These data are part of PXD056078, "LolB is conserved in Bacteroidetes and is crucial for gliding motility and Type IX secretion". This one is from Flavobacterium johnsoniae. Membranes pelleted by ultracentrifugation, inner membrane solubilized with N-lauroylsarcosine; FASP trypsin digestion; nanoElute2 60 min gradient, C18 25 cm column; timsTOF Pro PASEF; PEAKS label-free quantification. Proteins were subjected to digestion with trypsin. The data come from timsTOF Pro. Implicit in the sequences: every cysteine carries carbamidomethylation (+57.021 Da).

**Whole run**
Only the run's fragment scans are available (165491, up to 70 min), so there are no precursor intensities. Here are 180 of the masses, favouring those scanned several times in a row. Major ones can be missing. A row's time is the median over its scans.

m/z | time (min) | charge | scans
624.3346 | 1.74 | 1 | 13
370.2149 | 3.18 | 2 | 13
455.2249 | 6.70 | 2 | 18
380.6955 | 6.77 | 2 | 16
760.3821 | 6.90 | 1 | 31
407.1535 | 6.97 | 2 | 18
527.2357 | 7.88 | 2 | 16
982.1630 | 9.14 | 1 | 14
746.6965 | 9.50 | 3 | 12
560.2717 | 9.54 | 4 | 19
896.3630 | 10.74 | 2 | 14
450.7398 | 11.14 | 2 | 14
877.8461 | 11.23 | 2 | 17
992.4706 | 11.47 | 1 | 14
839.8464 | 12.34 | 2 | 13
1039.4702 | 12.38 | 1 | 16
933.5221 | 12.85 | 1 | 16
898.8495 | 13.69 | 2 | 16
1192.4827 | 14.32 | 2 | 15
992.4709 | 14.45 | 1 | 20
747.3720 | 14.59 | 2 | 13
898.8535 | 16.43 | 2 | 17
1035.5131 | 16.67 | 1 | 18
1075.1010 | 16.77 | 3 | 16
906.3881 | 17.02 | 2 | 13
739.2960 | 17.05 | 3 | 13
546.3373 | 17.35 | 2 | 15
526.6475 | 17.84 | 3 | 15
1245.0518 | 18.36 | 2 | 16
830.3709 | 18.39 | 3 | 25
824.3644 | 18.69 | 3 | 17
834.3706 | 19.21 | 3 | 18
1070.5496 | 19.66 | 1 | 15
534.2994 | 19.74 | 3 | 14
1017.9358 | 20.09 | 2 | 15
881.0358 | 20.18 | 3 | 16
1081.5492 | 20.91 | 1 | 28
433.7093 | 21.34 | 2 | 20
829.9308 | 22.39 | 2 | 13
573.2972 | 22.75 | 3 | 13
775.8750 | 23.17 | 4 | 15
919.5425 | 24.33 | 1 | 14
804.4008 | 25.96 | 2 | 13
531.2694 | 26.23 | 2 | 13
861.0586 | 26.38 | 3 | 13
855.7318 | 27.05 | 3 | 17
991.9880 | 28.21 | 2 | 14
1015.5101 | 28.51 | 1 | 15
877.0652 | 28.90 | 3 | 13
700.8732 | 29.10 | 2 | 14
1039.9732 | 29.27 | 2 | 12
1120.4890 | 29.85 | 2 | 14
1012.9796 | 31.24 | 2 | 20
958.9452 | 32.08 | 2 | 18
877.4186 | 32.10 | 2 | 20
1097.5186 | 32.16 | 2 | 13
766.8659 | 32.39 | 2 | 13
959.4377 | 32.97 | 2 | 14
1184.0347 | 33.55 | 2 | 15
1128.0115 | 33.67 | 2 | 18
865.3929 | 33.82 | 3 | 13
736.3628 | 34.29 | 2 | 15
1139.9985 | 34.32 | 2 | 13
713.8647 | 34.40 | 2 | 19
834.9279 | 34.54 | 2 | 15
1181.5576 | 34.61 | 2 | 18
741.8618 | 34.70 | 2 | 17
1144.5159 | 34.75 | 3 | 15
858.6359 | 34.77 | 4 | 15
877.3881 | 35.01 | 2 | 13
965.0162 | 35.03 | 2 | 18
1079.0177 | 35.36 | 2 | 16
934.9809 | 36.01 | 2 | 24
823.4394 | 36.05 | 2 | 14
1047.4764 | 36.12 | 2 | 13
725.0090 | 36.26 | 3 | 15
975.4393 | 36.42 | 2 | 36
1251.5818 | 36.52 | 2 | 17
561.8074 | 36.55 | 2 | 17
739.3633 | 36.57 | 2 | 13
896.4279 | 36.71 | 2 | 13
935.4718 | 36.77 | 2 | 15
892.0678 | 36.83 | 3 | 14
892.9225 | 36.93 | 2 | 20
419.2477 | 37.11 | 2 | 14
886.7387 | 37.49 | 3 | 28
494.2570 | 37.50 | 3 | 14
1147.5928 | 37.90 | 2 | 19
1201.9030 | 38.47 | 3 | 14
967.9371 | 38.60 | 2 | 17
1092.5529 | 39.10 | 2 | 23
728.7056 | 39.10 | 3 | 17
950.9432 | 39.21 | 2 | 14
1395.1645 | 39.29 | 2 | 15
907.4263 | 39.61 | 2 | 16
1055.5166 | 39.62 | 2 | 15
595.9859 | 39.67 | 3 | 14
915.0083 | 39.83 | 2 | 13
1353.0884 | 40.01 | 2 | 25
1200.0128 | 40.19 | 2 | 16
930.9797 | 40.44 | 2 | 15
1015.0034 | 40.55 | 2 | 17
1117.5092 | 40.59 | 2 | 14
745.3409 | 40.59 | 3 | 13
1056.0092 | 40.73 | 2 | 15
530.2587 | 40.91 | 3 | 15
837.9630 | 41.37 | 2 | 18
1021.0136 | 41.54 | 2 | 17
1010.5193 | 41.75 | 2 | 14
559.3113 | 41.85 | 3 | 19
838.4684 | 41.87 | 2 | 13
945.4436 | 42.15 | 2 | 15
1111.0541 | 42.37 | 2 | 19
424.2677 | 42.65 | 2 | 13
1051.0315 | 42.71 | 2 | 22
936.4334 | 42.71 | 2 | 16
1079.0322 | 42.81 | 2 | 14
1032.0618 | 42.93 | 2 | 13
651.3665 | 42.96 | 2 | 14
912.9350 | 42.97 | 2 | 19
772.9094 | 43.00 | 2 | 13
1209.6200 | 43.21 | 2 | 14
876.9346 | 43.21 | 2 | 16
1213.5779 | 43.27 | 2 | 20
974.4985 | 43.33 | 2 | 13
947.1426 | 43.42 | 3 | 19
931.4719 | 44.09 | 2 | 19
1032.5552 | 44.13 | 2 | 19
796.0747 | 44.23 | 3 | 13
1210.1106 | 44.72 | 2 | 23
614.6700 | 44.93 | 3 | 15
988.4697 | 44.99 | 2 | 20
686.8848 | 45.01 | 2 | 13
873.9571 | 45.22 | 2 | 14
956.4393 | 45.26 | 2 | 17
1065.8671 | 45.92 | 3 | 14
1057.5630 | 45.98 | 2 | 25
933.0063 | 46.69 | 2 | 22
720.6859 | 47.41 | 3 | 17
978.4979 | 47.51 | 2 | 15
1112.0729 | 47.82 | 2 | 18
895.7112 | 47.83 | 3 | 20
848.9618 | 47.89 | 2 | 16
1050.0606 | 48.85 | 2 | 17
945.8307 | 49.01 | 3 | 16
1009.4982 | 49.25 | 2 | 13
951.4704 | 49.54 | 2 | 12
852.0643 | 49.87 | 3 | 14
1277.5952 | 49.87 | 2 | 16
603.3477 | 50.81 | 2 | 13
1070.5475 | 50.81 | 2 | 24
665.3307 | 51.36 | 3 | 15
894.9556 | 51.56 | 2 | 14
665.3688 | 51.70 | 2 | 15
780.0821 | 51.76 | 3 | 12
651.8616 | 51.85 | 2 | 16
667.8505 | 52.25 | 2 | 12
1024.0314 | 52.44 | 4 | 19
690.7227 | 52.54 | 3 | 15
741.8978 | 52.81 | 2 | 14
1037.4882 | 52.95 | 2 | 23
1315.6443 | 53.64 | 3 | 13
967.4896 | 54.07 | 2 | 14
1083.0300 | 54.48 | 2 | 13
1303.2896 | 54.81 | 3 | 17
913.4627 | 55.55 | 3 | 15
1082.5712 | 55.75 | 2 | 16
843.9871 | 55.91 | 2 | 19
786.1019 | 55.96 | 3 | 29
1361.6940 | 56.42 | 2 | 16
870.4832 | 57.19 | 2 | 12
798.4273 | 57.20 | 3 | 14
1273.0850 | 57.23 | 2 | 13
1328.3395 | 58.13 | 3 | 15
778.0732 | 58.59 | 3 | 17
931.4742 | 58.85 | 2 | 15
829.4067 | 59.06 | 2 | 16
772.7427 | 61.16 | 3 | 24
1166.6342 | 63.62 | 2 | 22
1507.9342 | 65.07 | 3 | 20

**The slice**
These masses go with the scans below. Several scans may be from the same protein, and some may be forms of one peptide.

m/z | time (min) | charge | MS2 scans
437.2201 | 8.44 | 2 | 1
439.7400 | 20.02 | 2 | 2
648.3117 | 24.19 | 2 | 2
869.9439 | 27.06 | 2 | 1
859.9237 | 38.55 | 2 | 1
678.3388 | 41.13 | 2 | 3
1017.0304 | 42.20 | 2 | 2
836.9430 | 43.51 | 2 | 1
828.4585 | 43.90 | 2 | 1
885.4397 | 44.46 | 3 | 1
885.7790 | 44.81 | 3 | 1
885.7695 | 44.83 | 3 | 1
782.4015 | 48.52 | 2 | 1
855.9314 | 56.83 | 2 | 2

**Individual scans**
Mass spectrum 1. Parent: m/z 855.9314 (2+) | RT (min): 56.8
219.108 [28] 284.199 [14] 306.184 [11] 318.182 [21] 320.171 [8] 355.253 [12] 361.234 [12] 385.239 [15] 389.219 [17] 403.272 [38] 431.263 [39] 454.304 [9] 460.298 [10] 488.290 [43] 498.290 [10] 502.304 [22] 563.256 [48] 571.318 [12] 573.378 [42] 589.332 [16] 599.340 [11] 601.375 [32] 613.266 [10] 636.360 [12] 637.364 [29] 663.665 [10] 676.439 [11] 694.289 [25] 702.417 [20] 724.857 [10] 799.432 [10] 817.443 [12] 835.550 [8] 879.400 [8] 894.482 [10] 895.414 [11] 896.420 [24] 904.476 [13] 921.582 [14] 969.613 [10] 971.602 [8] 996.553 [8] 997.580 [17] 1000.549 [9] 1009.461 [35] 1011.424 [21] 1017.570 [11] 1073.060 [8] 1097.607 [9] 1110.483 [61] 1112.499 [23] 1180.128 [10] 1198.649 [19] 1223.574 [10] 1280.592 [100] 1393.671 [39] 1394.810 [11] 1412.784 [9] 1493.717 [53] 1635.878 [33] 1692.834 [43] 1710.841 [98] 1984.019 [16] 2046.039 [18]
ID: FAVLGLTDSLMQEMR
Confidence in the match: secure, 99%
Next best: none
Source protein: Short-chain dehydrogenase/reductase SDR (Fjoh_5037, A5F9T3)
Assignments: 318.182: b3; 403.272: a4; 431.263: b4; 488.290: b5; 563.256: y4; 573.378: a6; 601.375: b6; 694.289: y5; 702.417: b7; 799.432: b8-H2O; 817.443: b8; 904.476: b9; 1009.461: y8; 1017.570: b10; 1110.483: y9; 1223.574: y10; 1280.592: y11; 1393.671: y12; 1710.841: p

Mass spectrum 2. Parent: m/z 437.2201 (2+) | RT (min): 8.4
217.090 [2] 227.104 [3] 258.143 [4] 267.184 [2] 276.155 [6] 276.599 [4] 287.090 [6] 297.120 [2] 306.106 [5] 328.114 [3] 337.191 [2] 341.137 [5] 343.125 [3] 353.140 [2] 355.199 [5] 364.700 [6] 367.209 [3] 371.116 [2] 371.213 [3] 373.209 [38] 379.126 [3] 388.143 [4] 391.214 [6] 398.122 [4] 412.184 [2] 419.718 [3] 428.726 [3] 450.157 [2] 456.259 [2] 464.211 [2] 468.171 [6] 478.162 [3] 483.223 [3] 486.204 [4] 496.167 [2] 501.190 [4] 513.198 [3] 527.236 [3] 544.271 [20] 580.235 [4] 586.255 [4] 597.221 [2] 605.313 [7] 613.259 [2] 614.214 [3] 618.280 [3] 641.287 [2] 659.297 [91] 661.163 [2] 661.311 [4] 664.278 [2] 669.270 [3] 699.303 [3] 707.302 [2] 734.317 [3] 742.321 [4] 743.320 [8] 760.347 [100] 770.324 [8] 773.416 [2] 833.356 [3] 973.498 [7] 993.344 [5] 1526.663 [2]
ID: LTDGNPEK
Confidence in the match: secure, 99%
Next best: none
Source protein: Short-chain dehydrogenase/reductase SDR (Fjoh_5037, A5F9T3)
Assignments: 227.104: internal PE; 258.143: y2-H2O; 276.155: y2; 355.199: y3-H2O; 373.209: y3; 388.143: internal TDGN; 483.223: b5-H2O; 544.271: y5; 641.287: y6-H2O; 659.297: y6; 743.320: y7-NH3; 760.347: y7

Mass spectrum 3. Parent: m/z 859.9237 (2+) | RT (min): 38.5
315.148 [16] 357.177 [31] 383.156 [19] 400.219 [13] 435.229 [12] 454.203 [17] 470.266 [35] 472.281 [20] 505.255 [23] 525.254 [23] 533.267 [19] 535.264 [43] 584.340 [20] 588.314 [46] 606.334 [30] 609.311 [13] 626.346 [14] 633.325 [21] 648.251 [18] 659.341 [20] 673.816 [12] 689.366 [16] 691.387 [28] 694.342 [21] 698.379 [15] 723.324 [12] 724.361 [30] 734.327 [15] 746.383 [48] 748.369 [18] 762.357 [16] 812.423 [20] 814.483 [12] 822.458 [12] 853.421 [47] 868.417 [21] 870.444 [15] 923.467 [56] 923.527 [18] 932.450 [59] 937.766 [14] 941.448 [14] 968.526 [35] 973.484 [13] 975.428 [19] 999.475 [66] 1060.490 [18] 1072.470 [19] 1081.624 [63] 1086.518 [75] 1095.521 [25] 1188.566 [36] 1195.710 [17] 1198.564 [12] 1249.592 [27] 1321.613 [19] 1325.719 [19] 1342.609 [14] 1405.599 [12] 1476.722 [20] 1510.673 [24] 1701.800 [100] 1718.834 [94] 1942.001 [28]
ID: IENIYYSLNSNNFK
Confidence in the match: probable, 90%
Next best: none
Source protein: L,D-transpeptidase catalytic domain (SAMN05444388_101139, A0A1M5FWC6)
Assignments: 357.177: b3; 470.266: b4; 535.264: y9-NH3^2; 609.311: y5; 633.325: b5; 923.467: y8; 1086.518: y9; 1249.592: y10; 1476.722: y12
Likely interfering peptide: RNTLVNGGGVILEGVYADGTPNTTR (3+), giving 588.314: y5; 689.366: y6; 746.383: y7; 932.450: y9; 1081.624: b11; 1095.521: y10

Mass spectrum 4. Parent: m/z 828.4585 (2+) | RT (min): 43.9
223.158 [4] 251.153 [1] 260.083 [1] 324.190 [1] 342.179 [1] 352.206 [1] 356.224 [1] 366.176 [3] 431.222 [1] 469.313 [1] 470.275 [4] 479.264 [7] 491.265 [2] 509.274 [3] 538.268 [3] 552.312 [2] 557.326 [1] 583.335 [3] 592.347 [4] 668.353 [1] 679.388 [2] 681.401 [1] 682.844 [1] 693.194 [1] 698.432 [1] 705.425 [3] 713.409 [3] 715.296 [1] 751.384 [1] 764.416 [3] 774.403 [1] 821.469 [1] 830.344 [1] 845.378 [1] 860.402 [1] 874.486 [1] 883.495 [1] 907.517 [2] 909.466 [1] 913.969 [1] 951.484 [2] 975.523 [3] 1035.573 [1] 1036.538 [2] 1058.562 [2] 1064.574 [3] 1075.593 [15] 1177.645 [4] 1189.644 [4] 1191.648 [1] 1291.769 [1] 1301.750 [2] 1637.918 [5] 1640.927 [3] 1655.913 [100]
ID: HIDILINSAGIASFGK
Confidence in the match: probable, 90%
Next best: none
Source protein: Short-chain dehydrogenase/reductase SDR (Fjoh_5037, A5F9T3)
Assignments: 223.158: a2; 251.153: b2; 366.176: b3; 479.264: b4; 491.265: y5-H2O; 509.274: y5; 592.347: b5; 679.388: y7; 705.425: b6; 951.484: y10; 1064.574: y11; 1177.645: y12; 1655.913: p

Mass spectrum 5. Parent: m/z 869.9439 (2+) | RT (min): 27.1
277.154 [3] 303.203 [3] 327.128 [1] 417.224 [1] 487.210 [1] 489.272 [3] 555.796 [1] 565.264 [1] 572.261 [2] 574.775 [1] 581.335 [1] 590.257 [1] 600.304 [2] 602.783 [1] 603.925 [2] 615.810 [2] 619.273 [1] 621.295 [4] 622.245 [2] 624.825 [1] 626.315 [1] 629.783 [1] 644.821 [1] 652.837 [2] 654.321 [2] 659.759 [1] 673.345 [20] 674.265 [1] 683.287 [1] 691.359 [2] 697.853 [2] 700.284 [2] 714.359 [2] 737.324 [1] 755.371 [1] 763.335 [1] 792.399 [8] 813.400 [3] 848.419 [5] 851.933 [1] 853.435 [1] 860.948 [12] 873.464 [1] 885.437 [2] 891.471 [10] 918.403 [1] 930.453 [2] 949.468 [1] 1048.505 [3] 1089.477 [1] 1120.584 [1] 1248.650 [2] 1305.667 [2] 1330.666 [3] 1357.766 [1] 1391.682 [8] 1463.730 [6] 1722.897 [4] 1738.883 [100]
ID: AYIENSGITATVGESVK
Confidence in the match: uncertain, 55%
Next best: none
Source protein: Phage tail protein (SAMN05444388_102101, A0A1M5IHC9), if the peptide is right
Assignments: 848.419: b8; 860.948: p-H2O^2; 873.464: y9-H2O; 891.471: y9; 949.468: b9; 1391.682: y14; 1738.883: p

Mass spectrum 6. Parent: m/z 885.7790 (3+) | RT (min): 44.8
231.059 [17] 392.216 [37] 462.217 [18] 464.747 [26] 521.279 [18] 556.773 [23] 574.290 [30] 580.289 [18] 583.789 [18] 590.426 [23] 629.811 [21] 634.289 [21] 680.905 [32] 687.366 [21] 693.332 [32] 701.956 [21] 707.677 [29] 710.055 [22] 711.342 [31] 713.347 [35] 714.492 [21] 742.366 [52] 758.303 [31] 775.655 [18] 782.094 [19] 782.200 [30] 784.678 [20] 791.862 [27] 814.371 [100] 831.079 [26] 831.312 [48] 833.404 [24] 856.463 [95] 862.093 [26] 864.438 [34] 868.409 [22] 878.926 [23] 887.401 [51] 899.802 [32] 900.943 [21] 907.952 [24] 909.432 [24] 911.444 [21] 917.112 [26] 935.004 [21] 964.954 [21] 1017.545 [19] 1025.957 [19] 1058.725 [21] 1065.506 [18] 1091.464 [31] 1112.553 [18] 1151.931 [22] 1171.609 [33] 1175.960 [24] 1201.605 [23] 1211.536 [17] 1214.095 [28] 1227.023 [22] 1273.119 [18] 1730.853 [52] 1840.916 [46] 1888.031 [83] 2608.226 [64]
ID: QTGDIINISSTAGLN[+0.9840]GNALTSAYSASK
Confidence in the match: outside chance, 20%
Next best: QTGDIINISSTAGLNGNALTSAYSASK isolated at M+1 [outside chance, 20%]
Source protein: Short-chain dehydrogenase/reductase SDR (Fjoh_5037, A5F9T3), if the peptide is right
Assignments (first sequence): 392.216: y4; 556.773: y11^2; 634.289: y13-NH3^2; 713.347: y7; 742.366: b7; 900.943: y19^2; 1112.553: y11; 1201.605: b12

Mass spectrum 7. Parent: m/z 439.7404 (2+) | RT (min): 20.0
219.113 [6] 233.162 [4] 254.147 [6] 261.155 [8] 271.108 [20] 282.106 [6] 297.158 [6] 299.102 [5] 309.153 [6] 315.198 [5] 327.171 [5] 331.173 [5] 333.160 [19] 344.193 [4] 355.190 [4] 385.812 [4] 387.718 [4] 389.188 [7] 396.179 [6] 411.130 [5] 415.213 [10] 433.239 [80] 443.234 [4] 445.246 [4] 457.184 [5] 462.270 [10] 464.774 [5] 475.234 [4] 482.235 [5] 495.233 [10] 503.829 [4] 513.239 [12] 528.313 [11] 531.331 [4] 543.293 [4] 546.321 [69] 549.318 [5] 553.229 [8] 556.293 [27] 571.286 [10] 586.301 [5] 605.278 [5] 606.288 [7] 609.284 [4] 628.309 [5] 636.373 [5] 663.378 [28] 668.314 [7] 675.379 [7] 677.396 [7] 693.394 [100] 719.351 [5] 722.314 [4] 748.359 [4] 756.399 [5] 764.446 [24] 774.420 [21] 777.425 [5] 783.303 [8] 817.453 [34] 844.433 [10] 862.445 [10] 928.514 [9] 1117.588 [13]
ID: NAFITGAGK
Confidence in the match: probable, 90%
Next best: none
Source protein: Short-chain dehydrogenase/reductase SDR (Fjoh_5037, A5F9T3)
Assignments: 333.160: b3; 433.239: y5; 528.313: y6-H2O; 546.321: y6; 586.301: b6-H2O; 675.379: y7-H2O; 693.394: y7

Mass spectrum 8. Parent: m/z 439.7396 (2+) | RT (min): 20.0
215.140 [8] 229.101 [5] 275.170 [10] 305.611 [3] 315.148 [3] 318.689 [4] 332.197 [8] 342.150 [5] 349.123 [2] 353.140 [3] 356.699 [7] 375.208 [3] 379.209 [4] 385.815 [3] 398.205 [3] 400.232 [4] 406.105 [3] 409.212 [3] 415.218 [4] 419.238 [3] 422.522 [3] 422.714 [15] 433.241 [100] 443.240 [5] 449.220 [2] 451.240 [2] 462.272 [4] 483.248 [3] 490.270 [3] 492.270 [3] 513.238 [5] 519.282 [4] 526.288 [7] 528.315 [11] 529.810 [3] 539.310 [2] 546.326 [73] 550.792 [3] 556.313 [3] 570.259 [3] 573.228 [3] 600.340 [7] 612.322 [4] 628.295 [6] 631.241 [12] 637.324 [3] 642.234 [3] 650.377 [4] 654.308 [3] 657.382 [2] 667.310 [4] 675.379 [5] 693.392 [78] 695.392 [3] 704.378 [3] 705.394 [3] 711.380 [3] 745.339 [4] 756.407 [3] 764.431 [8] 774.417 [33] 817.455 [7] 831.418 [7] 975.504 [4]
Same precursor as scan 7 and at about the same time. Shared peaks include scan 7's y5, y6 and y7.
ID: NAFITGAGK
Confidence in the match: secure, 99%
Next best: none
Source protein: Short-chain dehydrogenase/reductase SDR (Fjoh_5037, A5F9T3)
Assignments: 215.140: internal IT; 275.170: y3; 315.148: b3-H2O; 332.197: y4; 433.241: y5; 528.315: y6-H2O; 546.326: y6; 675.379: y7-H2O; 693.392: y7; 764.431: y8

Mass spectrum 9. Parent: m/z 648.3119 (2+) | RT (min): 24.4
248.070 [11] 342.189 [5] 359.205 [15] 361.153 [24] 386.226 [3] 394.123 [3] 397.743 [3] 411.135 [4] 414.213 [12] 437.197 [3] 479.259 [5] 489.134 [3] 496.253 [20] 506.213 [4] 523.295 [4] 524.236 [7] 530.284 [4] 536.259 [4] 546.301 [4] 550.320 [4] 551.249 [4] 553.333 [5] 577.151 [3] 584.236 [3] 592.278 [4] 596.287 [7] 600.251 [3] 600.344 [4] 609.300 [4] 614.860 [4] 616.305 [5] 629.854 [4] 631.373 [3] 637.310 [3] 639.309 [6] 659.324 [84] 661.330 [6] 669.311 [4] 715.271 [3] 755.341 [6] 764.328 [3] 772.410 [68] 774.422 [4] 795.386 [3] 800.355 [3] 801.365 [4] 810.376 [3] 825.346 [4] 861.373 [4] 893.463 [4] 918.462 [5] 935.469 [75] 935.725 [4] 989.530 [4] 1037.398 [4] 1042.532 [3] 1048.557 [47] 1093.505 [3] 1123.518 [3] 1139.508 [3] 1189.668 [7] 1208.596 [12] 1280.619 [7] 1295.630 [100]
ID: SCLYIYHPSR
Confidence in the match: secure, 99%
Next best: none
Source protein: L,D-transpeptidase catalytic domain (SAMN05444388_101139, A0A1M5FWC6)
Assignments: 248.070: b2; 359.205: y3; 361.153: b3; 414.213: internal IYH; 496.253: y4; 506.213: b4-H2O; 596.287: y9-NH3^2; 637.310: b5; 639.309: p-H2O^2; 659.324: y5; 772.410: y6; 800.355: b6; 918.462: y7-NH3; 935.469: y7; 1048.557: y8; 1208.596: y9

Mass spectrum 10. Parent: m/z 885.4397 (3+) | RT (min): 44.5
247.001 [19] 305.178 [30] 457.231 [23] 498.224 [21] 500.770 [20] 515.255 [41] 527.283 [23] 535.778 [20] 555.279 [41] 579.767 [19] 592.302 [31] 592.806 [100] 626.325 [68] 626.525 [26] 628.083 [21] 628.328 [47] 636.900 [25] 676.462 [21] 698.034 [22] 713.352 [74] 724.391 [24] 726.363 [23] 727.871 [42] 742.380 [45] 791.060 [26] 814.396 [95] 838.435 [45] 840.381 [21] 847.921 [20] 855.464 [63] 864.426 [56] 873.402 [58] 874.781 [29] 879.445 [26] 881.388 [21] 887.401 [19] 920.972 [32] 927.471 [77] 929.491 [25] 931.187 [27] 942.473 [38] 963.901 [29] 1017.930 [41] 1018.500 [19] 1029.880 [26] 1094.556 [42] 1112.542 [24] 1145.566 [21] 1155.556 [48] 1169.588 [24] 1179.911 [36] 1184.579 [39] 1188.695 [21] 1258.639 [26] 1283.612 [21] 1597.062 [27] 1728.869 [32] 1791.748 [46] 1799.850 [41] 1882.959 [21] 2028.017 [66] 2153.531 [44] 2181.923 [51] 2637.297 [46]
ID: QTGDIINISSTAGLNGNALTSAYSASK
Confidence in the match: probable, 90%
Next best: none
Source protein: Short-chain dehydrogenase/reductase SDR (Fjoh_5037, A5F9T3)
Assignments: 305.178: y3; 498.224: b5-NH3; 515.255: b5; 555.279: y5; 626.325: y6; 628.328: b6; 713.352: y7; 742.380: b7; 814.396: y8; 838.435: b8-NH3; 847.921: y18-H2O^2; 855.464: b8; 879.445: p-H2O^3; 927.471: y9; 942.473: b9; 1094.556: y11-H2O; 1112.542: y11; 1169.588: y12; 1184.579: b12-NH3; 1258.639: b13; 1283.612: y13; 1799.850: y19

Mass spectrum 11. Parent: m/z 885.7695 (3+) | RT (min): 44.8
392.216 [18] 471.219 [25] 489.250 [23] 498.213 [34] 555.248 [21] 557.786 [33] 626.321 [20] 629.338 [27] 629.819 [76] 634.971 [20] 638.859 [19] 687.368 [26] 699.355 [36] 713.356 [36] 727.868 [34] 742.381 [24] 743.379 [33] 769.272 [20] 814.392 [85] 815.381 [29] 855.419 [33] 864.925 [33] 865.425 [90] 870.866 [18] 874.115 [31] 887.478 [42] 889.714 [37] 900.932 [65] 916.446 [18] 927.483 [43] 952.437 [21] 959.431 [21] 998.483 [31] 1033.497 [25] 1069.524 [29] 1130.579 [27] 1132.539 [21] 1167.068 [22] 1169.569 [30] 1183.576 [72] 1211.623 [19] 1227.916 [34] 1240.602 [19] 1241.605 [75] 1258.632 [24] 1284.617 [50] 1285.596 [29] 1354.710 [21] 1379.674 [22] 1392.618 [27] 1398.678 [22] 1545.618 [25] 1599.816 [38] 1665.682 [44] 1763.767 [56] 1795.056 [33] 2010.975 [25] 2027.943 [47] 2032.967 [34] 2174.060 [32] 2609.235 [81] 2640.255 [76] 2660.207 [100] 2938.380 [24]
Compared with scan 10, the neutral mass is about 0.99 Da heavier. Shared peaks include scan 10's b7, b13, y6, y7, y8, y9 and y12. Shifted by that mass: that scan's y13 to 1284.617.
ID: QTGDIINISSTAGLN[+0.9840]GNALTSAYSASK
Confidence in the match: favoured, 70%
Next best: QTGDIINISSTAGLNGN[+0.9840]ALTSAYSASK [outside chance, 15%]
Source protein: Short-chain dehydrogenase/reductase SDR (Fjoh_5037, A5F9T3)
Assignments (first sequence): 392.216: y4; 626.321: y6; 699.355: y14^2; 713.356: y7; 727.868: y15^2; 742.381: b7; 814.392: y8; 900.932: y19^2; 927.483: y9; 1130.579: b11; 1169.569: y12; 1241.605: b13-NH3; 1258.632: b13; 1284.617: y13; 1354.710: b14-NH3; 1379.674: y14-H2O; 2010.975: y21-NH3

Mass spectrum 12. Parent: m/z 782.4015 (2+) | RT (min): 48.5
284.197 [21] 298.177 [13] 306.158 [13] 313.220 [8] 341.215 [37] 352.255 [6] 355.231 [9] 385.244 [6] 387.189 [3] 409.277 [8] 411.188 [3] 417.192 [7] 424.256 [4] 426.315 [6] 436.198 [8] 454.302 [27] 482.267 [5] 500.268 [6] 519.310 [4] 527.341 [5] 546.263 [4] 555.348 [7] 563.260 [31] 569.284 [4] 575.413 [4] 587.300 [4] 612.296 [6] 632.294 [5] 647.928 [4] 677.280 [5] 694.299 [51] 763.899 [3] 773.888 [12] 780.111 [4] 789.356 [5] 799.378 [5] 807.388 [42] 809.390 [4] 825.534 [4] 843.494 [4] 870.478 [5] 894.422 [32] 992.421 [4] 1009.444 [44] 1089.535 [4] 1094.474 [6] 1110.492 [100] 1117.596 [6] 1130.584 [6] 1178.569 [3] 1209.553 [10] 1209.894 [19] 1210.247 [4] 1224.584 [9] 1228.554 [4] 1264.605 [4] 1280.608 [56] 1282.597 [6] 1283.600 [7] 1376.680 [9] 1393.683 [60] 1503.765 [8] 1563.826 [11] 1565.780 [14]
Relative to scan 1, this peptide measures about 147.06 Da lighter. The peaks in common include scan 1's y4, y5, y8, y9, y11 and y12. Shifted by that mass: that scan's b4 to 284.197 (b3 here), b7 to 555.348 (b6 here).
ID: AVLGLTDSLMQEMR
Confidence in the match: secure, 99%
Next best: none
Source protein: Short-chain dehydrogenase/reductase SDR (Fjoh_5037, A5F9T3)
Assignments: 284.197: b3; 306.158: y2; 341.215: b4; 385.244: internal LGLT; 387.189: internal GLTD; 417.192: y3-H2O; 454.302: b5; 555.348: b6; 563.260: y4; 612.296: y10^2; 632.294: y11-NH3^2; 677.280: y5-NH3; 694.299: y5; 773.888: p-NH3^2; 807.388: y6; 870.478: b9; 894.422: y7; 992.421: y8-NH3; 1009.444: y8; 1110.492: y9; 1280.608: y11; 1376.680: y12-NH3; 1393.683: y12

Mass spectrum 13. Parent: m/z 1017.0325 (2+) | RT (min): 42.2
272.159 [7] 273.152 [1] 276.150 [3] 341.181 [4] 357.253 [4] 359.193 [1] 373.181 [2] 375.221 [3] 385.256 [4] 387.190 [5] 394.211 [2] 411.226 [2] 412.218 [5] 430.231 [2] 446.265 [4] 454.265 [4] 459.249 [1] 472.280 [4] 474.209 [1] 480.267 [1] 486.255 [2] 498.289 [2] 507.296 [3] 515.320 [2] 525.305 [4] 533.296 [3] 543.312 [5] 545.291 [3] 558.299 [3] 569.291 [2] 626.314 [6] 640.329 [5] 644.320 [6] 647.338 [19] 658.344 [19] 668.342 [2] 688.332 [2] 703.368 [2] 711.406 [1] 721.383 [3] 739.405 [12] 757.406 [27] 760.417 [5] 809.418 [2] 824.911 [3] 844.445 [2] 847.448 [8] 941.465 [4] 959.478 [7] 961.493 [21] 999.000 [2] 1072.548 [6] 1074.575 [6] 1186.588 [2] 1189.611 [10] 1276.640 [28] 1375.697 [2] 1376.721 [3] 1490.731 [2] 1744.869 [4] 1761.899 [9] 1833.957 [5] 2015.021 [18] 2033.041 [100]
ID: SLALSADVSDINSINSAVEK
Confidence in the match: secure, 99%
Next best: none
Source protein: Short-chain dehydrogenase/reductase SDR (Fjoh_5037, A5F9T3)
Assignments: 272.159: b3; 276.150: y2; 375.221: y3; 387.190: internal LSAD; 446.265: y4; 454.265: b5-H2O; 472.280: b5; 515.320: a6; 525.305: b6-H2O; 533.296: y5; 543.312: b6; 640.329: b7-H2O; 647.338: y6; 658.344: b7; 739.405: b8-H2O; 757.406: b8; 760.417: y7; 824.911: y16^2; 844.445: b9; 847.448: y8; 941.465: b10-H2O; 959.478: b10; 961.493: y9; 1072.548: b11; 1074.575: y10; 1186.588: b12; 1189.611: y11; 1276.640: y12; 1375.697: y13; 1490.731: y14; 1744.869: y17-NH3; 1761.899: y17; 2033.041: p

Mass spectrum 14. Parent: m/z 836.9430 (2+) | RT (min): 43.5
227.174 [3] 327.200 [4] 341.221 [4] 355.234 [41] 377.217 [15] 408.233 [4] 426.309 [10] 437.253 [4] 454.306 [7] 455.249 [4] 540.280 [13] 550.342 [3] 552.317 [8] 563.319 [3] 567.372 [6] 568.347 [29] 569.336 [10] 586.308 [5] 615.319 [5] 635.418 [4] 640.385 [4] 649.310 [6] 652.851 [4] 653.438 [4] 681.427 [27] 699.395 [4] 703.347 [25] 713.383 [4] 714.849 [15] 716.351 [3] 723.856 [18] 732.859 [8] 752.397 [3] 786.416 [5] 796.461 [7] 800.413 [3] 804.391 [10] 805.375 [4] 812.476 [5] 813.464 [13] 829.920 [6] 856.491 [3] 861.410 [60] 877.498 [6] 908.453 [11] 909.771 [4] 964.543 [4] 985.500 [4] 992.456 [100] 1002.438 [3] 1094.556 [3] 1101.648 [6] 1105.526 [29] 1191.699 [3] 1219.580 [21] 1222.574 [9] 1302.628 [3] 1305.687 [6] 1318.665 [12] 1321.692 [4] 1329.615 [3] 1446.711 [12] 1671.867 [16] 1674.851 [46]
ID: IIQVNLMGTYYTTR
Confidence in the match: secure, 99%
Next best: none
Source protein: Short-chain dehydrogenase/reductase SDR (Fjoh_5037, A5F9T3)
Assignments: 227.174: b2; 341.221: internal IQV; 355.234: b3; 377.217: y3; 426.309: a4; 454.306: b4; 540.280: y4; 550.342: b5-H2O; 568.347: b5; 653.438: a6; 681.427: b6; 703.347: y5; 714.849: y12-H2O^2; 723.856: y12^2; 804.391: y6; 812.476: b7; 861.410: y7; 992.456: y8; 1105.526: y9; 1219.580: y10; 1318.665: y11; 1446.711: y12

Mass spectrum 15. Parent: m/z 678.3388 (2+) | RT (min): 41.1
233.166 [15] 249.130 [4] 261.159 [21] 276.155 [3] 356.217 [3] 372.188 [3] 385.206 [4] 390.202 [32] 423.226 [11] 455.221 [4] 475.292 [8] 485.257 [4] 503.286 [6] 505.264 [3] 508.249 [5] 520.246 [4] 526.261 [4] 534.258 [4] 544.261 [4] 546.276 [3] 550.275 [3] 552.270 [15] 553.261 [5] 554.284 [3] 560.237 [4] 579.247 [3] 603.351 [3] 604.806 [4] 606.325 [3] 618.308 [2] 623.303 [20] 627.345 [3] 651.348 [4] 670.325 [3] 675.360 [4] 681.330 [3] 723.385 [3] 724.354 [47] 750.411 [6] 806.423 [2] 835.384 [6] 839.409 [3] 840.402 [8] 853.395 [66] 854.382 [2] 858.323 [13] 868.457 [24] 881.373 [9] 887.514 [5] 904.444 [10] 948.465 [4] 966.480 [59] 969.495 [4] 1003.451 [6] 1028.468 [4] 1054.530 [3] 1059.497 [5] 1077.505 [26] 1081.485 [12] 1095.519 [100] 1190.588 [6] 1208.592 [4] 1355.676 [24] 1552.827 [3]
ID: FLELETAEFEK
Confidence in the match: secure, 99%
Next best: none
Source protein: Short-chain dehydrogenase/reductase SDR (Fjoh_5037, A5F9T3)
Assignments: 233.166: a2; 261.159: b2; 276.155: y2; 356.217: internal LEL; 372.188: b3-H2O; 390.202: b3; 423.226: y3; 475.292: a4; 485.257: internal LELE; 503.286: b4; 534.258: y4-H2O; 552.270: y4; 604.806: y10^2; 623.303: y5; 724.354: y6; 835.384: y7-H2O; 853.395: y7; 948.465: y8-H2O; 966.480: y8; 1077.505: y9-H2O; 1095.519: y9; 1190.588: y10-H2O; 1208.592: y10; 1355.676: p

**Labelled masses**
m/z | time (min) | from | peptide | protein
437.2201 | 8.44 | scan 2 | LTDGNPEK | Short-chain dehydrogenase/reductase SDR (A5F9T3)
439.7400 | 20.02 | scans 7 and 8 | NAFITGAGK | Short-chain dehydrogenase/reductase SDR (A5F9T3)
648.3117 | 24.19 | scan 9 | SCLYIYHPSR | L,D-transpeptidase catalytic domain (A0A1M5FWC6)
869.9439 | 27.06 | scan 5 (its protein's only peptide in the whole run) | AYIENSGITATVGESVK (uncertain) | Phage tail protein (A0A1M5IHC9), if the peptide is right (rests on one peptide)
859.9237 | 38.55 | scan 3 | IENIYYSLNSNNFK | L,D-transpeptidase catalytic domain (A0A1M5FWC6)
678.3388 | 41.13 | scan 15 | FLELETAEFEK | Short-chain dehydrogenase/reductase SDR (A5F9T3)
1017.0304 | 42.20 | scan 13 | SLALSADVSDINSINSAVEK | Short-chain dehydrogenase/reductase SDR (A5F9T3)
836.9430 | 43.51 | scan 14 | IIQVNLMGTYYTTR | Short-chain dehydrogenase/reductase SDR (A5F9T3)
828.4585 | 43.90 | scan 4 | HIDILINSAGIASFGK | Short-chain dehydrogenase/reductase SDR (A5F9T3)
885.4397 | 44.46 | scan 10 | QTGDIINISSTAGLNGNALTSAYSASK | Short-chain dehydrogenase/reductase SDR (A5F9T3)
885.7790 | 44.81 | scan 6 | QTGDIINISSTAGLN[+0.9840]GNALTSAYSASK (only a guess) | Short-chain dehydrogenase/reductase SDR (A5F9T3), if the peptide is right
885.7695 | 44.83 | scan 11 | QTGDIINISSTAGLN[+0.9840]GNALTSAYSASK (site uncertain) | Short-chain dehydrogenase/reductase SDR (A5F9T3)
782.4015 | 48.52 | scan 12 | AVLGLTDSLMQEMR | Short-chain dehydrogenase/reductase SDR (A5F9T3)
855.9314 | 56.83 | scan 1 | FAVLGLTDSLMQEMR | Short-chain dehydrogenase/reductase SDR (A5F9T3)

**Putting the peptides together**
- Scans 1, 2, 4, 7, 8, 10, 11, 12, 13, 14 and 15: 9 peptides of Short-chain dehydrogenase/reductase SDR (Fjoh_5037, A5F9T3). These scans cover residues 8-16, 57-76, 83-123, 133-174 and 198-205 of its 238 residues. Scan 6 may belong here too.
- Scans 3 and 9: 2 peptides of L,D-transpeptidase catalytic domain (SAMN05444388_101139, A0A1M5FWC6). These scans cover residues 47-60 and 222-231 of its 241 residues.